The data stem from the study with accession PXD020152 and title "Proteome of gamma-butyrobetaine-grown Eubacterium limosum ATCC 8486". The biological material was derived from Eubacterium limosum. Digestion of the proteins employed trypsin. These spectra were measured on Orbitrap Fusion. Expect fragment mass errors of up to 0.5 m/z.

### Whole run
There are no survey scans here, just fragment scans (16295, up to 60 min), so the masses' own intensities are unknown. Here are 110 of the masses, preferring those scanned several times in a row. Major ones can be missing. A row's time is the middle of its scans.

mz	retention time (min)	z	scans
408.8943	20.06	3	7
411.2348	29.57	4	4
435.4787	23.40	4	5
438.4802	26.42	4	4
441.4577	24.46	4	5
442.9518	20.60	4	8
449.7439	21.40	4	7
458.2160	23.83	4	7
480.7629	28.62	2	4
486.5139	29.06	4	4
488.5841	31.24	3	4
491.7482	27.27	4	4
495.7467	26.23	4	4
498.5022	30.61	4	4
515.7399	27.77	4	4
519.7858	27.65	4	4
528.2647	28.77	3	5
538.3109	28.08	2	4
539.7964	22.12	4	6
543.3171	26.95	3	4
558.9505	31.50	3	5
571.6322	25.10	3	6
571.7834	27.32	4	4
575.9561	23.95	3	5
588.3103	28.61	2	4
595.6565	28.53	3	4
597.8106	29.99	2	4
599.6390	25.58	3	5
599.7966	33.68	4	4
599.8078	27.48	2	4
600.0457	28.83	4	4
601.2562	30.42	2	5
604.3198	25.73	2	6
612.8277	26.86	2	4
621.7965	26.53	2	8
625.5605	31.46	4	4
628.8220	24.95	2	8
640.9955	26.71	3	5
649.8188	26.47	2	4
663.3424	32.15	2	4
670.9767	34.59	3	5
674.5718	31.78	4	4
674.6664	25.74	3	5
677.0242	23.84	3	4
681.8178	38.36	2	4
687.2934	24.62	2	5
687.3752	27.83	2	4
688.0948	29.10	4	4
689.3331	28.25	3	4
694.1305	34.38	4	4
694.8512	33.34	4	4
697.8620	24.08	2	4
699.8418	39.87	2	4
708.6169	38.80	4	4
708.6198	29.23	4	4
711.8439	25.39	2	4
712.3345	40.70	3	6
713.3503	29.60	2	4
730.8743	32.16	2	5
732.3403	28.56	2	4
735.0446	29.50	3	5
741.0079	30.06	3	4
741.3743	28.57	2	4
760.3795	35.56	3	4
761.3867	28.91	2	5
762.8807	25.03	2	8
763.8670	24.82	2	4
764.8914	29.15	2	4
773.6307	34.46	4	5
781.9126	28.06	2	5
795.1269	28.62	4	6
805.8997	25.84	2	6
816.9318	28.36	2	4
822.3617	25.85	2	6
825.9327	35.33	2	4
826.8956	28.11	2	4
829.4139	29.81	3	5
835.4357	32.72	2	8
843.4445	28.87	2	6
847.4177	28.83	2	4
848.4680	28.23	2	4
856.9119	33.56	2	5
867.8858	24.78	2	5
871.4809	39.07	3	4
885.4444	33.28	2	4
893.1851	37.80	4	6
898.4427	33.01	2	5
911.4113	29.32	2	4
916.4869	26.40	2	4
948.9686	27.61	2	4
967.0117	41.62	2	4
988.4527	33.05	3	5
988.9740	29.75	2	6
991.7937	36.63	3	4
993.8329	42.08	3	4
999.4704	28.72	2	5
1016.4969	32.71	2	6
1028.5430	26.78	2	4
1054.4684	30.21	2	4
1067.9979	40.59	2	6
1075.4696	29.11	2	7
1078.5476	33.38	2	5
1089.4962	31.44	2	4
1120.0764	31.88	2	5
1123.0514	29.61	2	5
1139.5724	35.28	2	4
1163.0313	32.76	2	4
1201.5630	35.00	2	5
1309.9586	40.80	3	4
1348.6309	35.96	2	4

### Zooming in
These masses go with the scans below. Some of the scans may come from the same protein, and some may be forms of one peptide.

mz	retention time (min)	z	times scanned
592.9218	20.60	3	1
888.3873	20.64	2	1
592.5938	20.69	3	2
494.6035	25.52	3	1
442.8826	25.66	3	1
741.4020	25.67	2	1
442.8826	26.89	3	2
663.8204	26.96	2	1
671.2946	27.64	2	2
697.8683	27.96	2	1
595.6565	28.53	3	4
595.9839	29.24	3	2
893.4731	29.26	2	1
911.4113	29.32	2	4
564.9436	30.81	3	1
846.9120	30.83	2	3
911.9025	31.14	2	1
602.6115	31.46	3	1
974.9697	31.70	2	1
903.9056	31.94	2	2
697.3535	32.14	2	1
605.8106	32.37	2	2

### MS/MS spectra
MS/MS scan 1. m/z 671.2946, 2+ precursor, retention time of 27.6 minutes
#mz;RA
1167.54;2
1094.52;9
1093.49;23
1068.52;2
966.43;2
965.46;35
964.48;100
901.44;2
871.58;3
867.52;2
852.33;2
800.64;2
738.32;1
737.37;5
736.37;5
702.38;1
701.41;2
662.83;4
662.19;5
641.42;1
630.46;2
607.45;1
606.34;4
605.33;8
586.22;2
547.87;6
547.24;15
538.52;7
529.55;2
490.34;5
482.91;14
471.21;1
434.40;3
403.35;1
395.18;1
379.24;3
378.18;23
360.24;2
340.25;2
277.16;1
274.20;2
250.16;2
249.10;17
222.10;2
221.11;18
Assigned peaks: y2 274.20; y4 490.34; y5 605.33; y6 736.37; y7²⁺ 434.40; y8 964.48; y8²⁺ 482.91; y9 1093.49; y9²⁺ 547.24; b2 249.10; b3 378.18; b5 606.34; b6 737.37; b7 852.33; b10 1167.54; b3-H2O 360.24; a2 221.11; b3 13C 379.24; b5 13C 607.45; b6 13C 738.32; y8 13C 965.46; y9 13C 1094.52
Proposed sequence: TFEPMMDSEVR
Confidence: 99%

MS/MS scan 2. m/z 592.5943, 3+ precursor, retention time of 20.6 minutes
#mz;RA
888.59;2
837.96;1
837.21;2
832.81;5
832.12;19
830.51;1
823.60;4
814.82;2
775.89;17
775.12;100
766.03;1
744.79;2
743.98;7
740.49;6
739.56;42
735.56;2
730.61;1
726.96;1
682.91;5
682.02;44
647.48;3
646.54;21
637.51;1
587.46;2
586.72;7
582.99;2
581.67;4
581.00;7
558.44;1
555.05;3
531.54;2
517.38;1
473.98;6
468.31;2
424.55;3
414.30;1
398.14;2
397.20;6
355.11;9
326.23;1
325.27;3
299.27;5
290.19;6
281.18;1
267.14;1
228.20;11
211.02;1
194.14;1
Assigned peaks: y2 290.19; y8²⁺ 473.98; y11²⁺ 646.54; y12²⁺ 682.02; y13²⁺ 739.56; y14²⁺ 775.12; y15²⁺ 832.12; b2 228.20; b3 299.27; b14²⁺ 743.98; b4-NH3 397.20; b5-NH3 468.31; prec-H2O³⁺ 586.72; b4-NH3 13C 398.14
Proposed sequence: LNADADDDVNAEKDDR
Confidence: 99%

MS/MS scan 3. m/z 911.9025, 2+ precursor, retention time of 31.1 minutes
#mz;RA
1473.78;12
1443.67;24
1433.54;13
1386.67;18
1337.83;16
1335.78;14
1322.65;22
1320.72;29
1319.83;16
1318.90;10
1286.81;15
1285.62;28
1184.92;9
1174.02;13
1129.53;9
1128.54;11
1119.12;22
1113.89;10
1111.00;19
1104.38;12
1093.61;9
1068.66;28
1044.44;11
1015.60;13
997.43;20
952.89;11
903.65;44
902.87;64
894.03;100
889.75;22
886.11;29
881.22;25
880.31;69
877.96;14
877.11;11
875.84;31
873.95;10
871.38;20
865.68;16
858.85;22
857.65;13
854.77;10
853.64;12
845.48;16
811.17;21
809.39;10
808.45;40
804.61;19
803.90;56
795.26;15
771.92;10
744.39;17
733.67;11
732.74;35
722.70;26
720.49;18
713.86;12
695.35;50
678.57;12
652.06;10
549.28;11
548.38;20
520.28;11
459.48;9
Assigned peaks: y5 548.38; y6 695.35; y7 808.45; y9 1068.66; y11 1285.62; y12 1386.67; y13 1443.67; y14²⁺ 803.90; b9 1015.60; b10 1128.54; b5-H2O 520.28; b9-H2O 997.43; prec-H2O²⁺ 902.87; y7 13C 809.39; b10 13C 1129.53; y11 13C 1286.81
Proposed sequence: N(deam)TYGTGC(cam)FLLM(ox)NTGEK
Confidence: 95%

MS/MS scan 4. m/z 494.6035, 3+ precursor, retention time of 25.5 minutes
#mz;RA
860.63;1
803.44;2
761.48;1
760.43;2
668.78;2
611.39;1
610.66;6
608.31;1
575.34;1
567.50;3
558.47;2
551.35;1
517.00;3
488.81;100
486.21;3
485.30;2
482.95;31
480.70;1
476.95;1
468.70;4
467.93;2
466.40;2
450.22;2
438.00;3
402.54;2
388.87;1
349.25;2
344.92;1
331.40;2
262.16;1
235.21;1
Assigned peaks: y3 349.25; b7 803.44; b7²⁺ 402.54; b8²⁺ 438.00; b9²⁺ 466.40; b10²⁺ 517.00; b11²⁺ 567.50; prec-H2O³⁺ 488.81
Proposed sequence: KYVLALDAGTTSSR
Confidence: 99%

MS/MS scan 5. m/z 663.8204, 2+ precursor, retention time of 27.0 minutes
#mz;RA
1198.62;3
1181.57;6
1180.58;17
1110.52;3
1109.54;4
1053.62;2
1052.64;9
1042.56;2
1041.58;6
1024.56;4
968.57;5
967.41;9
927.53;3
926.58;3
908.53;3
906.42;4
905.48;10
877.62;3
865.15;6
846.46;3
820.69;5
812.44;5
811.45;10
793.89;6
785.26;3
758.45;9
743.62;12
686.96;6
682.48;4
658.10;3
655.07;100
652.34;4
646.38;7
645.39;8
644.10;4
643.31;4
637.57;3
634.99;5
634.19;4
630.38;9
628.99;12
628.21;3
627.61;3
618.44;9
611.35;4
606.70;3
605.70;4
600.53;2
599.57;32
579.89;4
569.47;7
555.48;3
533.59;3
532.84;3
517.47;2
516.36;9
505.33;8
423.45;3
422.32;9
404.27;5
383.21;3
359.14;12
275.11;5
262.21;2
Assigned peaks: y4 422.32; y5 569.47; y6 682.48; y7 811.45; y8 926.58; y9 1041.58; y10²⁺ 599.57; b4 516.36; b5 645.39; b6 758.45; b7 905.48; b8 1052.64; b9 1109.54; b10 1180.58; y4-H2O 404.27; y8-H2O 908.53; b3-H2O 383.21; prec-H2O²⁺ 655.07; y4 13C 423.45; b4 13C 517.47; y7 13C 812.44; b7 13C 906.42; y9 13C 1042.56; b8 13C 1053.62; b9 13C 1110.52; b10 13C 1181.57
Proposed sequence: ERDDEIFFGAK
Confidence: 99%

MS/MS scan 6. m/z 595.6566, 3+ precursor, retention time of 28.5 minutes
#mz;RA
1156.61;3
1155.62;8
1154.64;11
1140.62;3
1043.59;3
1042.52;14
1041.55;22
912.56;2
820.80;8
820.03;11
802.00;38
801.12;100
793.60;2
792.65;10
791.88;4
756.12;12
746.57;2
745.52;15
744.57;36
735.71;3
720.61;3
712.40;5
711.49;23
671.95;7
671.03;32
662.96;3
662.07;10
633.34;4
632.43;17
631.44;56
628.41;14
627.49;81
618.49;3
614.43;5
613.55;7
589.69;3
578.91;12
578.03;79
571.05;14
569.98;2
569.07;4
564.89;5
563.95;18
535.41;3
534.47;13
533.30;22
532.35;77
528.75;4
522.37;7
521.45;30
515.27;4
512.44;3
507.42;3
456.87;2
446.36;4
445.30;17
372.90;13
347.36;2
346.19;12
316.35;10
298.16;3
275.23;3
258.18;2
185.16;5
Assigned peaks: y2 275.23; y3 346.19; y5 532.35; y6 631.44; y6²⁺ 316.35; y7²⁺ 372.90; y14²⁺ 801.12; b2 185.16; b3 298.16; b8 912.56; b8²⁺ 456.87; b9 1041.55; b9²⁺ 521.45; b10 1154.64; b10²⁺ 578.03; b11²⁺ 627.49; b13²⁺ 720.61; b14²⁺ 756.12; b15²⁺ 820.03; y2-NH3 258.18; b11-H2O²⁺ 618.49; b13-H2O²⁺ 711.49; y4 or b4 445.30; b12-H2O²⁺ or y12-H2O²⁺ 662.07; y12²⁺ or b12²⁺ 671.03; y7 or y13²⁺ 744.57; y5 13C 533.30; y6 13C 632.43; b9 13C 1042.52; b10 13C 1155.62
Proposed sequence: AILFNHESEIVSVAQK
Confidence: 99%

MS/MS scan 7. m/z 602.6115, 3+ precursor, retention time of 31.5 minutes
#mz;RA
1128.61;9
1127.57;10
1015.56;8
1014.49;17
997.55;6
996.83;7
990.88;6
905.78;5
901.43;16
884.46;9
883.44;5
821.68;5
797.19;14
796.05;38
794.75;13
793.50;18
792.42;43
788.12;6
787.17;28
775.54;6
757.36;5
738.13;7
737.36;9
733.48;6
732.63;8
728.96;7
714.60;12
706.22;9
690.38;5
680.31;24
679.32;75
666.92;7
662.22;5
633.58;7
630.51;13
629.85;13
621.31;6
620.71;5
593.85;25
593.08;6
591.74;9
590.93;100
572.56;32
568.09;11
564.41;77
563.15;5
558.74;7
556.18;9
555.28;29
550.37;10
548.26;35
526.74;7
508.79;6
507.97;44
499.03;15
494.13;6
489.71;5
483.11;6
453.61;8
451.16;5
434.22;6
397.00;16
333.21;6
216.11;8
Assigned peaks: y3 333.21; y4 434.22; y5 548.26; y6 679.32; y7 792.42; y7²⁺ 397.00; y9²⁺ 526.74; y13²⁺ 714.60; y14²⁺ 796.05; b2 216.11; b8 901.43; b8²⁺ 451.16; b9 1014.49; b9²⁺ 507.97; b10 1127.57; b10²⁺ 564.41; b11²⁺ 629.85; b8-H2O 883.44; b9-H2O²⁺ 499.03; b10-H2O²⁺ 555.28; b13²⁺ or b7-NH3 737.36; y6 13C 680.31; y7 13C 793.50; b9 13C 1015.56; b10 13C 1128.61
Proposed sequence: NTYGTGC(cam)FLLMNTGEK
Confidence: 99%

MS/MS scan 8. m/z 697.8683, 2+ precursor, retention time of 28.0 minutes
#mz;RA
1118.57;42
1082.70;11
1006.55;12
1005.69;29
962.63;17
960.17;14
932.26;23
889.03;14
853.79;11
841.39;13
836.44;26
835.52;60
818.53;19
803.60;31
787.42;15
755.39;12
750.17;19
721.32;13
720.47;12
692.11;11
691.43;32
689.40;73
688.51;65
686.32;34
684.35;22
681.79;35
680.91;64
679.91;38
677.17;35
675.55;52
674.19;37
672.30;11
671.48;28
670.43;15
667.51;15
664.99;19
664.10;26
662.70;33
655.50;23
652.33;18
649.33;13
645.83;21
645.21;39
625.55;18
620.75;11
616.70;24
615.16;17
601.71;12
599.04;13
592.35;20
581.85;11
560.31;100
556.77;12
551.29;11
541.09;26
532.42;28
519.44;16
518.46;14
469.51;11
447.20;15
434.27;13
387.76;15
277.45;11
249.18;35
Assigned peaks: y4 434.27; y6 592.35; y7 720.47; y8 835.52; y10 1005.69; y11 1118.57; y12²⁺ 616.70; b2 277.45; b4 447.20; b6 675.55; b7 803.60; y5-NH3 518.46; y8-NH3 818.53; a2 249.18; a5 532.42; prec-H2O²⁺ 688.51; y8 13C 836.44; y10 13C 1006.55
Proposed sequence: YILGIDQGTTGTR
Confidence: 99%

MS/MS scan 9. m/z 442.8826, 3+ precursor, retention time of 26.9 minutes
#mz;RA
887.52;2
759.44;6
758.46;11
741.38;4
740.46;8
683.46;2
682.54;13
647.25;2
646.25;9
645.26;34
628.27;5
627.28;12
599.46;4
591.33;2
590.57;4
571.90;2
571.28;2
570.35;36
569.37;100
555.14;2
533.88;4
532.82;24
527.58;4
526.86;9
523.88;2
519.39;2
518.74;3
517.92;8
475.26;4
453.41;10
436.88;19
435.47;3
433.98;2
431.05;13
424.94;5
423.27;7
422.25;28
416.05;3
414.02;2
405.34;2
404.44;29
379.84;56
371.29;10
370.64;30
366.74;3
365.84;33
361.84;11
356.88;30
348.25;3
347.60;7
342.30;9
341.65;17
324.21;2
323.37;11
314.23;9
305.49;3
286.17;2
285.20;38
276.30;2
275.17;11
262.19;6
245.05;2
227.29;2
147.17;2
Same neutral mass as scan 5, in a different charge state and at about the same time. Recurring here: scan 5's b5, b6, y4, y5, y6 and y10²⁺.
Assigned peaks: y1 147.17; y3 275.17; y4 422.25; y5 569.37; y5²⁺ 285.20; y6 682.54; y6²⁺ 341.65; y10²⁺ 599.46; b5 645.26; b5²⁺ 323.37; b6 758.46; b6²⁺ 379.84; b7²⁺ 453.41; b8²⁺ 526.86; b5-H2O 627.28; b5-H2O²⁺ 314.23; prec-H2O³⁺ 436.88; y4 13C 423.27; y5 13C 570.35; b5 13C 646.25; y6 13C 683.46; b6 13C 759.44
Proposed sequence: ERDDEIFFGAK
Confidence: 99%

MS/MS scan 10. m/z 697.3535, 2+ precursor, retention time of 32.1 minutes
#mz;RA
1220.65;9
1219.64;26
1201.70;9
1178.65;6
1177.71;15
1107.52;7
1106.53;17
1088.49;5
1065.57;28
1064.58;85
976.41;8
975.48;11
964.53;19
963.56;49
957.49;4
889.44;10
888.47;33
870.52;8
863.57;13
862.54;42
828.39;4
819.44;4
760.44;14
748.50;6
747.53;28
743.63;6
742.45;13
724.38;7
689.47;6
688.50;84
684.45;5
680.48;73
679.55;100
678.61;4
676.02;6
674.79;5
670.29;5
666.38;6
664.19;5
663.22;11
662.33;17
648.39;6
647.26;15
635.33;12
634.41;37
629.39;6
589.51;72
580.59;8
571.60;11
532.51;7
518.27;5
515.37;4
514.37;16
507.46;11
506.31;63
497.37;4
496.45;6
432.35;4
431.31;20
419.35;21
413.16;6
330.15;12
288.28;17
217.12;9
Assigned peaks: y2 288.28; y3 419.35; y4 506.31; y5 634.41; y6 747.53; y7 862.54; y8 963.56; y9 1064.58; y10 1177.71; y10²⁺ 589.51; b2 217.12; b3 330.15; b4 431.31; b6 647.26; b7 760.44; b8 888.47; b9 975.48; b10 1106.53; b11 1219.64; b4-H2O 413.16; b5-H2O 514.37; b6-H2O 629.39; b7-H2O 742.45; b8-H2O 870.52; b9-H2O 957.49; b10-H2O 1088.49; b11-H2O 1201.70; prec-H2O²⁺ 688.50; b4 13C 432.35; y4 13C 507.46; b5-H2O 13C 515.37; y5 13C 635.33; b6 13C 648.39; b7-H2O 13C 743.63; y6 13C 748.50; y7 13C 863.57; b8 13C 889.44; y8 13C 964.53; b9 13C 976.41; y9 13C 1065.57; b10 13C 1107.52; y10 13C 1178.65; b11 13C 1220.65
Proposed sequence: SEITTDLQSMIR
Confidence: 99%

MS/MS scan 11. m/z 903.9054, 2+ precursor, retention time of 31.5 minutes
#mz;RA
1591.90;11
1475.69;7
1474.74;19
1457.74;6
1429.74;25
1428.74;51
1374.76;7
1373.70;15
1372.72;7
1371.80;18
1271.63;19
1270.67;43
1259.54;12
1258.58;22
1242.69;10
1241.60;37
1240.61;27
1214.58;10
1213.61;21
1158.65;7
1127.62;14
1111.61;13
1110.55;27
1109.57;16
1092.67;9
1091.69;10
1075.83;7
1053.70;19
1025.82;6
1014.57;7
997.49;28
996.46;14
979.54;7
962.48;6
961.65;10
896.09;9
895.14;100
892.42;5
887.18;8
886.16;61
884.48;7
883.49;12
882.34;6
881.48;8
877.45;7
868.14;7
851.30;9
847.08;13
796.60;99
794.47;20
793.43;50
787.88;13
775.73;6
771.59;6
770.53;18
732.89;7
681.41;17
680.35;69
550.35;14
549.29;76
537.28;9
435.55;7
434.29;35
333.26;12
Against scan 7, the neutral mass is about 0.98 Da heavier. Shared peaks include scan 7's b9, b10, y3 and y4.
Assigned peaks: y3 333.26; y4 434.29; y5 549.29; y6 680.35; y7 793.43; y9 1053.70; y10 1213.61; y11 1270.67; y12 1371.80; y13 1428.74; y14 1591.90; y14²⁺ 796.60; y15²⁺ 847.08; b5 537.28; b9 1014.57; b10 1127.62; b11 1258.58; b12 1373.70; b13 1474.74; b8-H2O 883.49; b9-H2O 996.46; b9-NH3 997.49; b10-H2O 1109.57; b10-NH3 1110.55; b11-H2O 1240.61; b11-NH3 1241.60; b13-NH3 1457.74; prec-H2O²⁺ 895.14; y5 13C 550.35; y6 13C 681.41; y7 13C 794.47; b10-NH3 13C 1111.61; y10 13C 1214.58; b11-NH3 13C 1242.69; b11 13C 1259.54; y11 13C 1271.63; y12 13C 1372.72; b12 13C 1374.76; y13 13C 1429.74; b13 13C 1475.69
Proposed sequence: NTYGTGC(cam)FLLMN(deam)TGEK
Confidence: 98%

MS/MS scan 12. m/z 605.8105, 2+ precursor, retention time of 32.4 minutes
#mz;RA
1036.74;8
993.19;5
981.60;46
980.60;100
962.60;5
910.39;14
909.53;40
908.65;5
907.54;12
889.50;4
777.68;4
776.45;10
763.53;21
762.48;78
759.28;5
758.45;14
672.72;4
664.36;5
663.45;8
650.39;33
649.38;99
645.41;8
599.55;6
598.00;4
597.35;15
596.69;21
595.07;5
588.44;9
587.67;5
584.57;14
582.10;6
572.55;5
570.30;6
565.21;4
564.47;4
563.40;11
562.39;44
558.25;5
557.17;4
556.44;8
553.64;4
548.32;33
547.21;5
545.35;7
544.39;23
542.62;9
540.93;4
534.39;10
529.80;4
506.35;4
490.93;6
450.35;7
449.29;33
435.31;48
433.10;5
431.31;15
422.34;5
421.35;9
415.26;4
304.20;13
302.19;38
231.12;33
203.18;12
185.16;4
Assigned peaks: y2 304.20; y3 435.31; y4 548.32; y5 649.38; y6 762.48; y7 909.53; y8 980.60; y8²⁺ 490.93; b2 231.12; b3 302.19; b4 449.29; b5 562.39; b6 663.45; b7 776.45; b8 907.54; y8-H2O 962.60; b4-H2O 431.31; b5-H2O 544.39; b6-H2O 645.41; b7-H2O 758.45; b8-H2O 889.50; a2 203.18; a4 421.35; a5 534.39; prec-H2O²⁺ 596.69; b4 13C 450.35; b5-H2O 13C 545.35; b5 13C 563.40; y5 13C 650.39; b7-H2O 13C 759.28; y6 13C 763.53; b8 13C 908.65; y7 13C 910.39; y8 13C 981.60
Proposed sequence: TEAFITLMER
Confidence: 99%

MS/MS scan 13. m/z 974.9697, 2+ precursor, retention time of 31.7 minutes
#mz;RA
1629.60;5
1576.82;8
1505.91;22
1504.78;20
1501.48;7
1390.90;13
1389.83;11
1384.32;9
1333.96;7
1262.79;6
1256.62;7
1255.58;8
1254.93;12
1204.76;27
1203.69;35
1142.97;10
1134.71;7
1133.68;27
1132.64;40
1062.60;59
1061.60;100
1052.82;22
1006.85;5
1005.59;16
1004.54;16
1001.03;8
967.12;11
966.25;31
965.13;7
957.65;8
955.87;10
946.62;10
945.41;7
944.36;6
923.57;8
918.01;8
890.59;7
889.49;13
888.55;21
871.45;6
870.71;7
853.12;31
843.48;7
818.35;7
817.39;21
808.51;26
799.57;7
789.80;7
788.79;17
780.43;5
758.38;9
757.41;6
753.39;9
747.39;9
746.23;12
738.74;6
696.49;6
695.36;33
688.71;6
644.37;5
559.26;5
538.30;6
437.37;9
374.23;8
Assigned peaks: y3 437.37; y5 695.36; y6 808.51; y8 1004.54; y9 1061.60; y10 1132.64; y11 1203.69; y13 1389.83; y14 1504.78; y16²⁺ 853.12; b3 374.23; b7 746.23; b8 817.39; b9 888.55; b10 945.41; b9-NH3 871.45; prec-H2O²⁺ 966.25; y5 13C 696.49; b8 13C 818.35; y9 13C 1062.60; y10 13C 1133.68; y11 13C 1204.76; y14 13C 1505.91
Proposed sequence: MIEAN(deam)GEAAGPVIEEYVR
Confidence: 70%

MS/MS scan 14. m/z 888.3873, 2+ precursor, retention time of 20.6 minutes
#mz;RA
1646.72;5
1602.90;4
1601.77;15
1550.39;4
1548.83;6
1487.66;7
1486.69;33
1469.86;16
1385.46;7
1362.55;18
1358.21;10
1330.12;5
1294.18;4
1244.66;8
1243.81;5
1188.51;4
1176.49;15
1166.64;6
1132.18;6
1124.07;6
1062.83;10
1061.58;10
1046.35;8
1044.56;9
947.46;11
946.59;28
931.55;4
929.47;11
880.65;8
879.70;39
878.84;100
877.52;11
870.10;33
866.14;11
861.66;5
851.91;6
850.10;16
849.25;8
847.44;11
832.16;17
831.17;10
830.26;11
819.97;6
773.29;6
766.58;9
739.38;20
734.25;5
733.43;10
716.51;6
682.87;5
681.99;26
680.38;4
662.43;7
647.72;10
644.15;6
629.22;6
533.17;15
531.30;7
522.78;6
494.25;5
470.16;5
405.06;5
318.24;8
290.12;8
The same neutral mass as scan 2, at another charge and at about the same time. The peaks in common include scan 2's y2, y12²⁺, y13²⁺ and y15²⁺.
Assigned peaks: y2 290.12; y3 405.06; y4 533.17; y5 662.43; y6 733.43; y7 847.44; y8 946.59; y9 1061.58; y9²⁺ 531.30; y10 1176.49; y12 1362.55; y12²⁺ 681.99; y13²⁺ 739.38; y14 1548.83; y15²⁺ 832.16; b8 830.26; b9 929.47; b14 1486.69; b15 1601.77; y6-NH3 716.51; y9-NH3 1044.56; b14-NH3 1469.86; y6 13C 734.25; y8 13C 947.46; b14 13C 1487.66; b15 13C 1602.90
Proposed sequence: LNADADDDVNAEKDDR
Confidence: 99%

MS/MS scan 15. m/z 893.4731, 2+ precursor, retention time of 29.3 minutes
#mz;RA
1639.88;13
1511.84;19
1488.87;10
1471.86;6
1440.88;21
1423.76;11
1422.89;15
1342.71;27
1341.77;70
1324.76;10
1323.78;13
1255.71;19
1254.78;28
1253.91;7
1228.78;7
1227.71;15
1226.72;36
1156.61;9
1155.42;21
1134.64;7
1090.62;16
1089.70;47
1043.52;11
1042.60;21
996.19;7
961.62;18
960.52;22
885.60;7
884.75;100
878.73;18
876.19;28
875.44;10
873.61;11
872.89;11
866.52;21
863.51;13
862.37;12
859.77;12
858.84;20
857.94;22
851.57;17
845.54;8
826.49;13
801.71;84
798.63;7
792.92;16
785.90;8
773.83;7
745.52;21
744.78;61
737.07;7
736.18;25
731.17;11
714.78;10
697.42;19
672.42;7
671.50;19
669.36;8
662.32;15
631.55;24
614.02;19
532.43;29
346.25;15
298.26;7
Against scan 6, the neutral mass is about 0.98 Da heavier. The peaks in common include that scan's b3, y3, y5 and y6.
Assigned peaks: y3 346.25; y5 532.43; y6 631.55; y8 873.61; y9 960.52; y10 1089.70; y11 1226.72; y11²⁺ 614.02; y12 1341.77; y13 1488.87; y14²⁺ 801.71; b3 298.26; b6 697.42; b7 826.49; b9 1042.60; b11 1254.78; b13 1440.88; b14 1511.84; b15 1639.88; y13-NH3 1471.86; b13-H2O 1422.89; a7 798.63; y12²⁺ or b12²⁺ 671.50; y13²⁺ or y7 744.78; b12-H2O or y12-H2O 1323.78; prec-H2O²⁺ 884.75; b9 13C 1043.52; y10 13C 1090.62; y11 13C 1227.71; b11 13C 1255.71; y12 13C 1342.71
Proposed sequence: AILFN(deam)HESEIVSVAQK
Confidence: 95%

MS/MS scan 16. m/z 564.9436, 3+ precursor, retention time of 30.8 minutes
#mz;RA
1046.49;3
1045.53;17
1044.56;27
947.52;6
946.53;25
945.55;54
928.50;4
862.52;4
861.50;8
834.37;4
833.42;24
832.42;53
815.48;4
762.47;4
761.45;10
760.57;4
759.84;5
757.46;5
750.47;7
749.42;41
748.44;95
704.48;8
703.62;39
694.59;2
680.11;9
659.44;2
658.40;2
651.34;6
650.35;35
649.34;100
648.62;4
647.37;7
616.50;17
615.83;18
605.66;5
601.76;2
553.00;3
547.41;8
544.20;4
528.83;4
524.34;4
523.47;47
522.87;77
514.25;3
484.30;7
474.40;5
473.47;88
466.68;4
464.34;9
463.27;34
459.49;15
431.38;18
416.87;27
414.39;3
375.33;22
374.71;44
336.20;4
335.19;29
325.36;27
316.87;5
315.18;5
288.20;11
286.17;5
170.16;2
Assigned peaks: y2 335.19; y3 463.27; y4 649.34; y4²⁺ 325.36; y5 748.44; y5²⁺ 374.71; y6 861.50; y6²⁺ 431.38; y11²⁺ 703.62; b3 288.20; b5 484.30; b6 647.37; b7 761.45; b8 832.42; b8²⁺ 416.87; b9 945.55; b9²⁺ 473.47; b10 1044.56; b10²⁺ 522.87; b11²⁺ 615.83; b12²⁺ 680.11; b9-NH3 928.50; y3 13C 464.34; y4 13C 650.35; y5 13C 749.42; b7 13C 762.47; b8 13C 833.42; y6 13C 862.52; b9 13C 946.53; b10 13C 1045.53
Proposed sequence: TGEPVYNAIVWQC(cam)R
Confidence: 99%

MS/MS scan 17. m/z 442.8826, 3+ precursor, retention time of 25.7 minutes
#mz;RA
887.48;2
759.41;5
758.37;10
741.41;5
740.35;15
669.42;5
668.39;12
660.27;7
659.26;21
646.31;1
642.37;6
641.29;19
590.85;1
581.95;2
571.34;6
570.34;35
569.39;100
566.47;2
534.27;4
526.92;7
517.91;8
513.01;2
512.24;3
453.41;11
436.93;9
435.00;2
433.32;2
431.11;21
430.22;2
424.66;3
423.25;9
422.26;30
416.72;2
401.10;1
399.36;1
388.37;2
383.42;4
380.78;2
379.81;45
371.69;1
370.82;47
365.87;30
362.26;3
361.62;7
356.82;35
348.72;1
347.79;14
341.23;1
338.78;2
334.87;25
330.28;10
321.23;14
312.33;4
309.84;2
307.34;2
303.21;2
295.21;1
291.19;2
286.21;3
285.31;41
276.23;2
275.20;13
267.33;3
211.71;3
Assigned peaks: y3 275.20; y4 422.26; y4²⁺ 211.71; y5 569.39; y5²⁺ 285.31; y6 668.39; y6²⁺ 334.87; b2 286.21; b5 659.26; b5²⁺ 330.28; b6 758.37; b6²⁺ 379.81; b7²⁺ 453.41; b8²⁺ 526.92; b5-H2O 641.29; b5-H2O²⁺ 321.23; b6-H2O 740.35; b6-H2O²⁺ 370.82; b7-H2O 887.48; b8-H2O²⁺ 517.91; prec-H2O³⁺ 436.93; y4 13C 423.25; y5 13C 570.34; b5-H2O 13C 642.37; b5 13C 660.27; y6 13C 669.42; b6-H2O 13C 741.41; b6 13C 759.41
Proposed sequence: EREDEVFFGAK
Confidence: 99%

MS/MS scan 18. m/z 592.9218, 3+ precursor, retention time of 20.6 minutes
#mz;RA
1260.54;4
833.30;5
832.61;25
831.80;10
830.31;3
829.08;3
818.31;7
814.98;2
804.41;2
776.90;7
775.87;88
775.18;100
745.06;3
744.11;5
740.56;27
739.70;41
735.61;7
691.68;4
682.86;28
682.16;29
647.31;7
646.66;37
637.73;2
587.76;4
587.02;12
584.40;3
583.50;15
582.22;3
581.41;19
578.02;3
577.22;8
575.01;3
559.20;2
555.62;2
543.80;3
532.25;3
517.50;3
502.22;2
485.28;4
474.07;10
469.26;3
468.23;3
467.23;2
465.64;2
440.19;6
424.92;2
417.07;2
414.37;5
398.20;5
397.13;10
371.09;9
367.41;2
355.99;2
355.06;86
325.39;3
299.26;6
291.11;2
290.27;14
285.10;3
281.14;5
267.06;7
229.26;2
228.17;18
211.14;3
Against scan 2, the neutral mass is about 0.98 Da heavier. Recurring here: scan 2's b3, y2, y8²⁺, y11²⁺, y12²⁺, y13²⁺, y14²⁺ and y15²⁺.
Assigned peaks: y2 290.27; y6²⁺ 367.41; y8²⁺ 474.07; y9³⁺ 355.06; y11²⁺ 646.66; y12²⁺ 682.16; y13²⁺ 739.70; y14²⁺ 775.18; y15²⁺ 832.61; b2 228.17; b3 299.26; b4 414.37; b5 485.28; b8 830.31; b2-NH3 211.14; b3-H2O 281.14; b4-NH3 397.13; b5-H2O 467.23; b5-NH3 468.23; prec-H2O³⁺ 587.02
Proposed sequence: LNADADDDVN(deam)AEKDDR
Confidence: 85%

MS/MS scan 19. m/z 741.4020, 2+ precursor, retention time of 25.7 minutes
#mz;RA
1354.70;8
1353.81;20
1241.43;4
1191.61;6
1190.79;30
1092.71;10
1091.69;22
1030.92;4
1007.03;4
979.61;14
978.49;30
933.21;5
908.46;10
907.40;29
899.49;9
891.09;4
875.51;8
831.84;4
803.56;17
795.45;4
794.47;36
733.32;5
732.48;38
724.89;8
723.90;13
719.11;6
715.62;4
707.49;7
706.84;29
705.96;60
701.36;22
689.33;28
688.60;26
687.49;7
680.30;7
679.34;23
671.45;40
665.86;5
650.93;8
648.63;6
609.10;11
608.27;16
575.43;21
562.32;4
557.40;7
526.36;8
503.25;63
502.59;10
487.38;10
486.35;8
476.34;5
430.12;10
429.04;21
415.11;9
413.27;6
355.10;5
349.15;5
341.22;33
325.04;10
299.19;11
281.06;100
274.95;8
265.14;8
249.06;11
Assigned peaks: y3 349.15; y6 608.27; y7 679.34; y8 794.47; y9 907.40; y10 978.49; y11 1091.69; y12 1190.79; y13 1353.81; b5 575.43; b6 688.60; b7 803.56; b4-H2O 486.35; b4-NH3 487.38; b5-H2O 557.40; b6-NH3 671.45; a4 476.34; prec-H2O²⁺ 732.48; y7 13C 680.30; y8 13C 795.45; y9 13C 908.46; y10 13C 979.61; y11 13C 1092.71; y12 13C 1191.61; y13 13C 1354.70
Proposed sequence: KYVLALDAGTTSSR
Confidence: 99%

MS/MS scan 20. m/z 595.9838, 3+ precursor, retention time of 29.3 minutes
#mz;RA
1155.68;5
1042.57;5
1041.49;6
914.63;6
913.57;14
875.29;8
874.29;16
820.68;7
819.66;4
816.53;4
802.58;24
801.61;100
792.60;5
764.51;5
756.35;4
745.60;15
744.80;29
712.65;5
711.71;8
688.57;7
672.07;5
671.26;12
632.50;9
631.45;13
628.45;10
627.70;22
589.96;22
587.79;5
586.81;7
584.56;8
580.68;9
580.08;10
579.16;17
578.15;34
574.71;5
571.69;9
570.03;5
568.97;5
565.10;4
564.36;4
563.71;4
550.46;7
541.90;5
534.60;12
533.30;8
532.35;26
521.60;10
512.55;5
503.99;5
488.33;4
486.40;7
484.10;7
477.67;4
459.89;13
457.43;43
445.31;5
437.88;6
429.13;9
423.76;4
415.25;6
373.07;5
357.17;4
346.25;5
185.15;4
The same neutral mass as scan 15, at another charge and at about the same time. Recurring here: that scan's y3, y5, y6 and y14²⁺.
Assigned peaks: y3 346.25; y5 532.35; y6 631.45; y14²⁺ 801.61; b2 185.15; b8 913.57; b8²⁺ 457.43; b9²⁺ 521.60; b10 1155.68; b10²⁺ 578.15; b11²⁺ 627.70; b15²⁺ 820.68; y12²⁺ or b12²⁺ 671.26; y13²⁺ or y7 744.80; y5 13C 533.30; b8 13C 914.63
Proposed sequence: AILFN(deam)HESEIVSVAQK
Confidence: 55%

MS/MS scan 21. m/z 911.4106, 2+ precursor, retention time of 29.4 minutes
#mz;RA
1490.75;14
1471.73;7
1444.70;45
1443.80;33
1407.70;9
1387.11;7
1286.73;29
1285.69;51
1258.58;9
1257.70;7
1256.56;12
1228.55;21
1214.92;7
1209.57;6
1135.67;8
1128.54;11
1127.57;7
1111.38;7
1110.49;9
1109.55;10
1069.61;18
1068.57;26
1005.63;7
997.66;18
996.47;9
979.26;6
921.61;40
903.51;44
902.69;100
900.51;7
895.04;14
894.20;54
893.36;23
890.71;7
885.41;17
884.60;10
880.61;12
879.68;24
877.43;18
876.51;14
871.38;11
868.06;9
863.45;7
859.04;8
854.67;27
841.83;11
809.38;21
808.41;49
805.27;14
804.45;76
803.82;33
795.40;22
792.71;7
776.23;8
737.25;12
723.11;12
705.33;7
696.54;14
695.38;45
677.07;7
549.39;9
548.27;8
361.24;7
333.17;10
Compared with scan 3, the neutral mass is about 0.98 Da lighter. Shared peaks include scan 3's y5, y6, y7, y9, y11, y13 and y14²⁺.
Assigned peaks: y3 333.17; y5 548.27; y6 695.38; y7 808.41; y8 921.61; y9 1068.57; y10 1228.55; y11 1285.69; y13 1443.80; y14²⁺ 803.82; y15²⁺ 854.67; b10 1127.57; b3-H2O 361.24; b7-NH3 737.25; b9-H2O 996.47; b10-H2O 1109.55; b11-H2O 1256.56; b13-H2O 1471.73; prec-H2O²⁺ 902.69; y6 13C 696.54; y7 13C 809.38; y9 13C 1069.61; y11 13C 1286.73
Proposed sequence: NTYGTGC(cam)FLLM(ox)NTGEK
Confidence: 99%

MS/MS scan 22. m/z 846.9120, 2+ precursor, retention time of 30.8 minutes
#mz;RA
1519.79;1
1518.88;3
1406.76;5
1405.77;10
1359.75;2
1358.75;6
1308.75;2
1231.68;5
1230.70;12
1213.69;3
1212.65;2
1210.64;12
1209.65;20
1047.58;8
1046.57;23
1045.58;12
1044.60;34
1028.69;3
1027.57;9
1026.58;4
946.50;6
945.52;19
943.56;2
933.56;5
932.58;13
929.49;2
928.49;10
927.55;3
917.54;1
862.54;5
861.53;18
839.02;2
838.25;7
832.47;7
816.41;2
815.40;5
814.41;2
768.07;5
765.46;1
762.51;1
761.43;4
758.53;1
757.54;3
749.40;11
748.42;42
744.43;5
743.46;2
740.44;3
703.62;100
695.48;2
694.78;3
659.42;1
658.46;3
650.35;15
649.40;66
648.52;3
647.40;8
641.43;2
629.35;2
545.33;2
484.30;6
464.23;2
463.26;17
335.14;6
The same neutral mass as scan 16, at another charge and at about the same time. The peaks in common include that scan's b9, b10, y2, y3, y4, y5, y6 and y11²⁺.
Assigned peaks: y2 335.14; y3 463.26; y4 649.40; y5 748.42; y6 861.53; y7 932.58; y8 1046.57; y9 1209.65; y11 1405.77; y11²⁺ 703.62; y12²⁺ 768.07; b5 484.30; b6 647.40; b7 761.43; b8 832.47; b9 945.52; b10 1044.60; b11 1230.70; b12 1358.75; b13 1518.88; b6-H2O 629.35; b7-NH3 744.43; b8-H2O 814.41; b8-NH3 815.40; b9-H2O 927.55; b9-NH3 928.49; b10-H2O 1026.58; b10-NH3 1027.57; b11-H2O 1212.65; b11-NH3 1213.69; y3 13C 464.23; b6 13C 648.52; y4 13C 650.35; y5 13C 749.40; b7 13C 762.51; b8-NH3 13C 816.41; y6 13C 862.54; b9-NH3 13C 929.49; y7 13C 933.56; b9 13C 946.50; b10-NH3 13C 1028.69; b10 13C 1045.58; y8 13C 1047.58; y9 13C 1210.64; b11 13C 1231.68; b12 13C 1359.75; y11 13C 1406.76; b13 13C 1519.79
Proposed sequence: TGEPVYNAIVWQC(cam)R
Confidence: 99%

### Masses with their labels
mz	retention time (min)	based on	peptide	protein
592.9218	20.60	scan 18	LNADADDDVN(deam)AEKDDR	Uncharacterized protein (A0AAC9W3M5)
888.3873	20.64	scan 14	LNADADDDVNAEKDDR	Uncharacterized protein (A0AAC9W3M5)
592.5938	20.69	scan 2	LNADADDDVNAEKDDR	Uncharacterized protein (A0AAC9W3M5)
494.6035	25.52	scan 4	KYVLALDAGTTSSR	glpK
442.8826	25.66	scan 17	EREDEVFFGAK	Uncharacterized protein (A0AAC9W3M5)
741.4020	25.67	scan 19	KYVLALDAGTTSSR	glpK
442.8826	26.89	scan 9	ERDDEIFFGAK	Uncharacterized protein (A0AAC9W3M5)
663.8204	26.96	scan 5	ERDDEIFFGAK	Uncharacterized protein (A0AAC9W3M5)
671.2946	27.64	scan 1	TFEPMMDSEVR	glpK
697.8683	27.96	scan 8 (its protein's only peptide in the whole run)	YILGIDQGTTGTR	Glycerol kinase (A0A6N3F645) (rests on one peptide)
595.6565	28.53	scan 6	AILFNHESEIVSVAQK	glpK
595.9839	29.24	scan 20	AILFN(deam)HESEIVSVAQK (uncertain)	glpK, if the peptide is right
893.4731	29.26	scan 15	AILFN(deam)HESEIVSVAQK	glpK
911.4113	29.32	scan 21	NTYGTGC(cam)FLLM(ox)NTGEK	glpK
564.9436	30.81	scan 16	TGEPVYNAIVWQC(cam)R	glpK
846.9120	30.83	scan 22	TGEPVYNAIVWQC(cam)R	glpK
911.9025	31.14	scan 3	N(deam)TYGTGC(cam)FLLM(ox)NTGEK	glpK
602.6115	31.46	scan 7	NTYGTGC(cam)FLLMNTGEK	glpK
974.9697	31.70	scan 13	MIEAN(deam)GEAAGPVIEEYVR (uncertain)	trpA, if the peptide is right
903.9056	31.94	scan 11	NTYGTGC(cam)FLLMN(deam)TGEK	glpK
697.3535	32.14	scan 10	SEITTDLQSMIR	trpA
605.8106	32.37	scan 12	TEAFITLMER	trpA

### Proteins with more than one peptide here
- Scans 1, 3, 4, 6, 7, 11, 15, 16, 19, 21 and 22: 5 peptides of Glycerol kinase (glpK, A0AAC9W3D5). These scans cover residues 4-33, 93-106, 261-276 and 467-477 of its 498 residues. Scan 20 may belong here too.
- Scans 2, 5, 9, 14, 17 and 18: 3 peptides of Uncharacterized protein (B2M23_15380, A0AAC9W3M5). These scans cover residues 14-24 and 68-94 of its 103 residues.
- Scans 10 and 12: 2 peptides of Tryptophan synthase alpha chain (trpA, A0AAC9W483). These scans cover residues 30-39 and 182-193 of its 261 residues. Scan 13 may belong here too.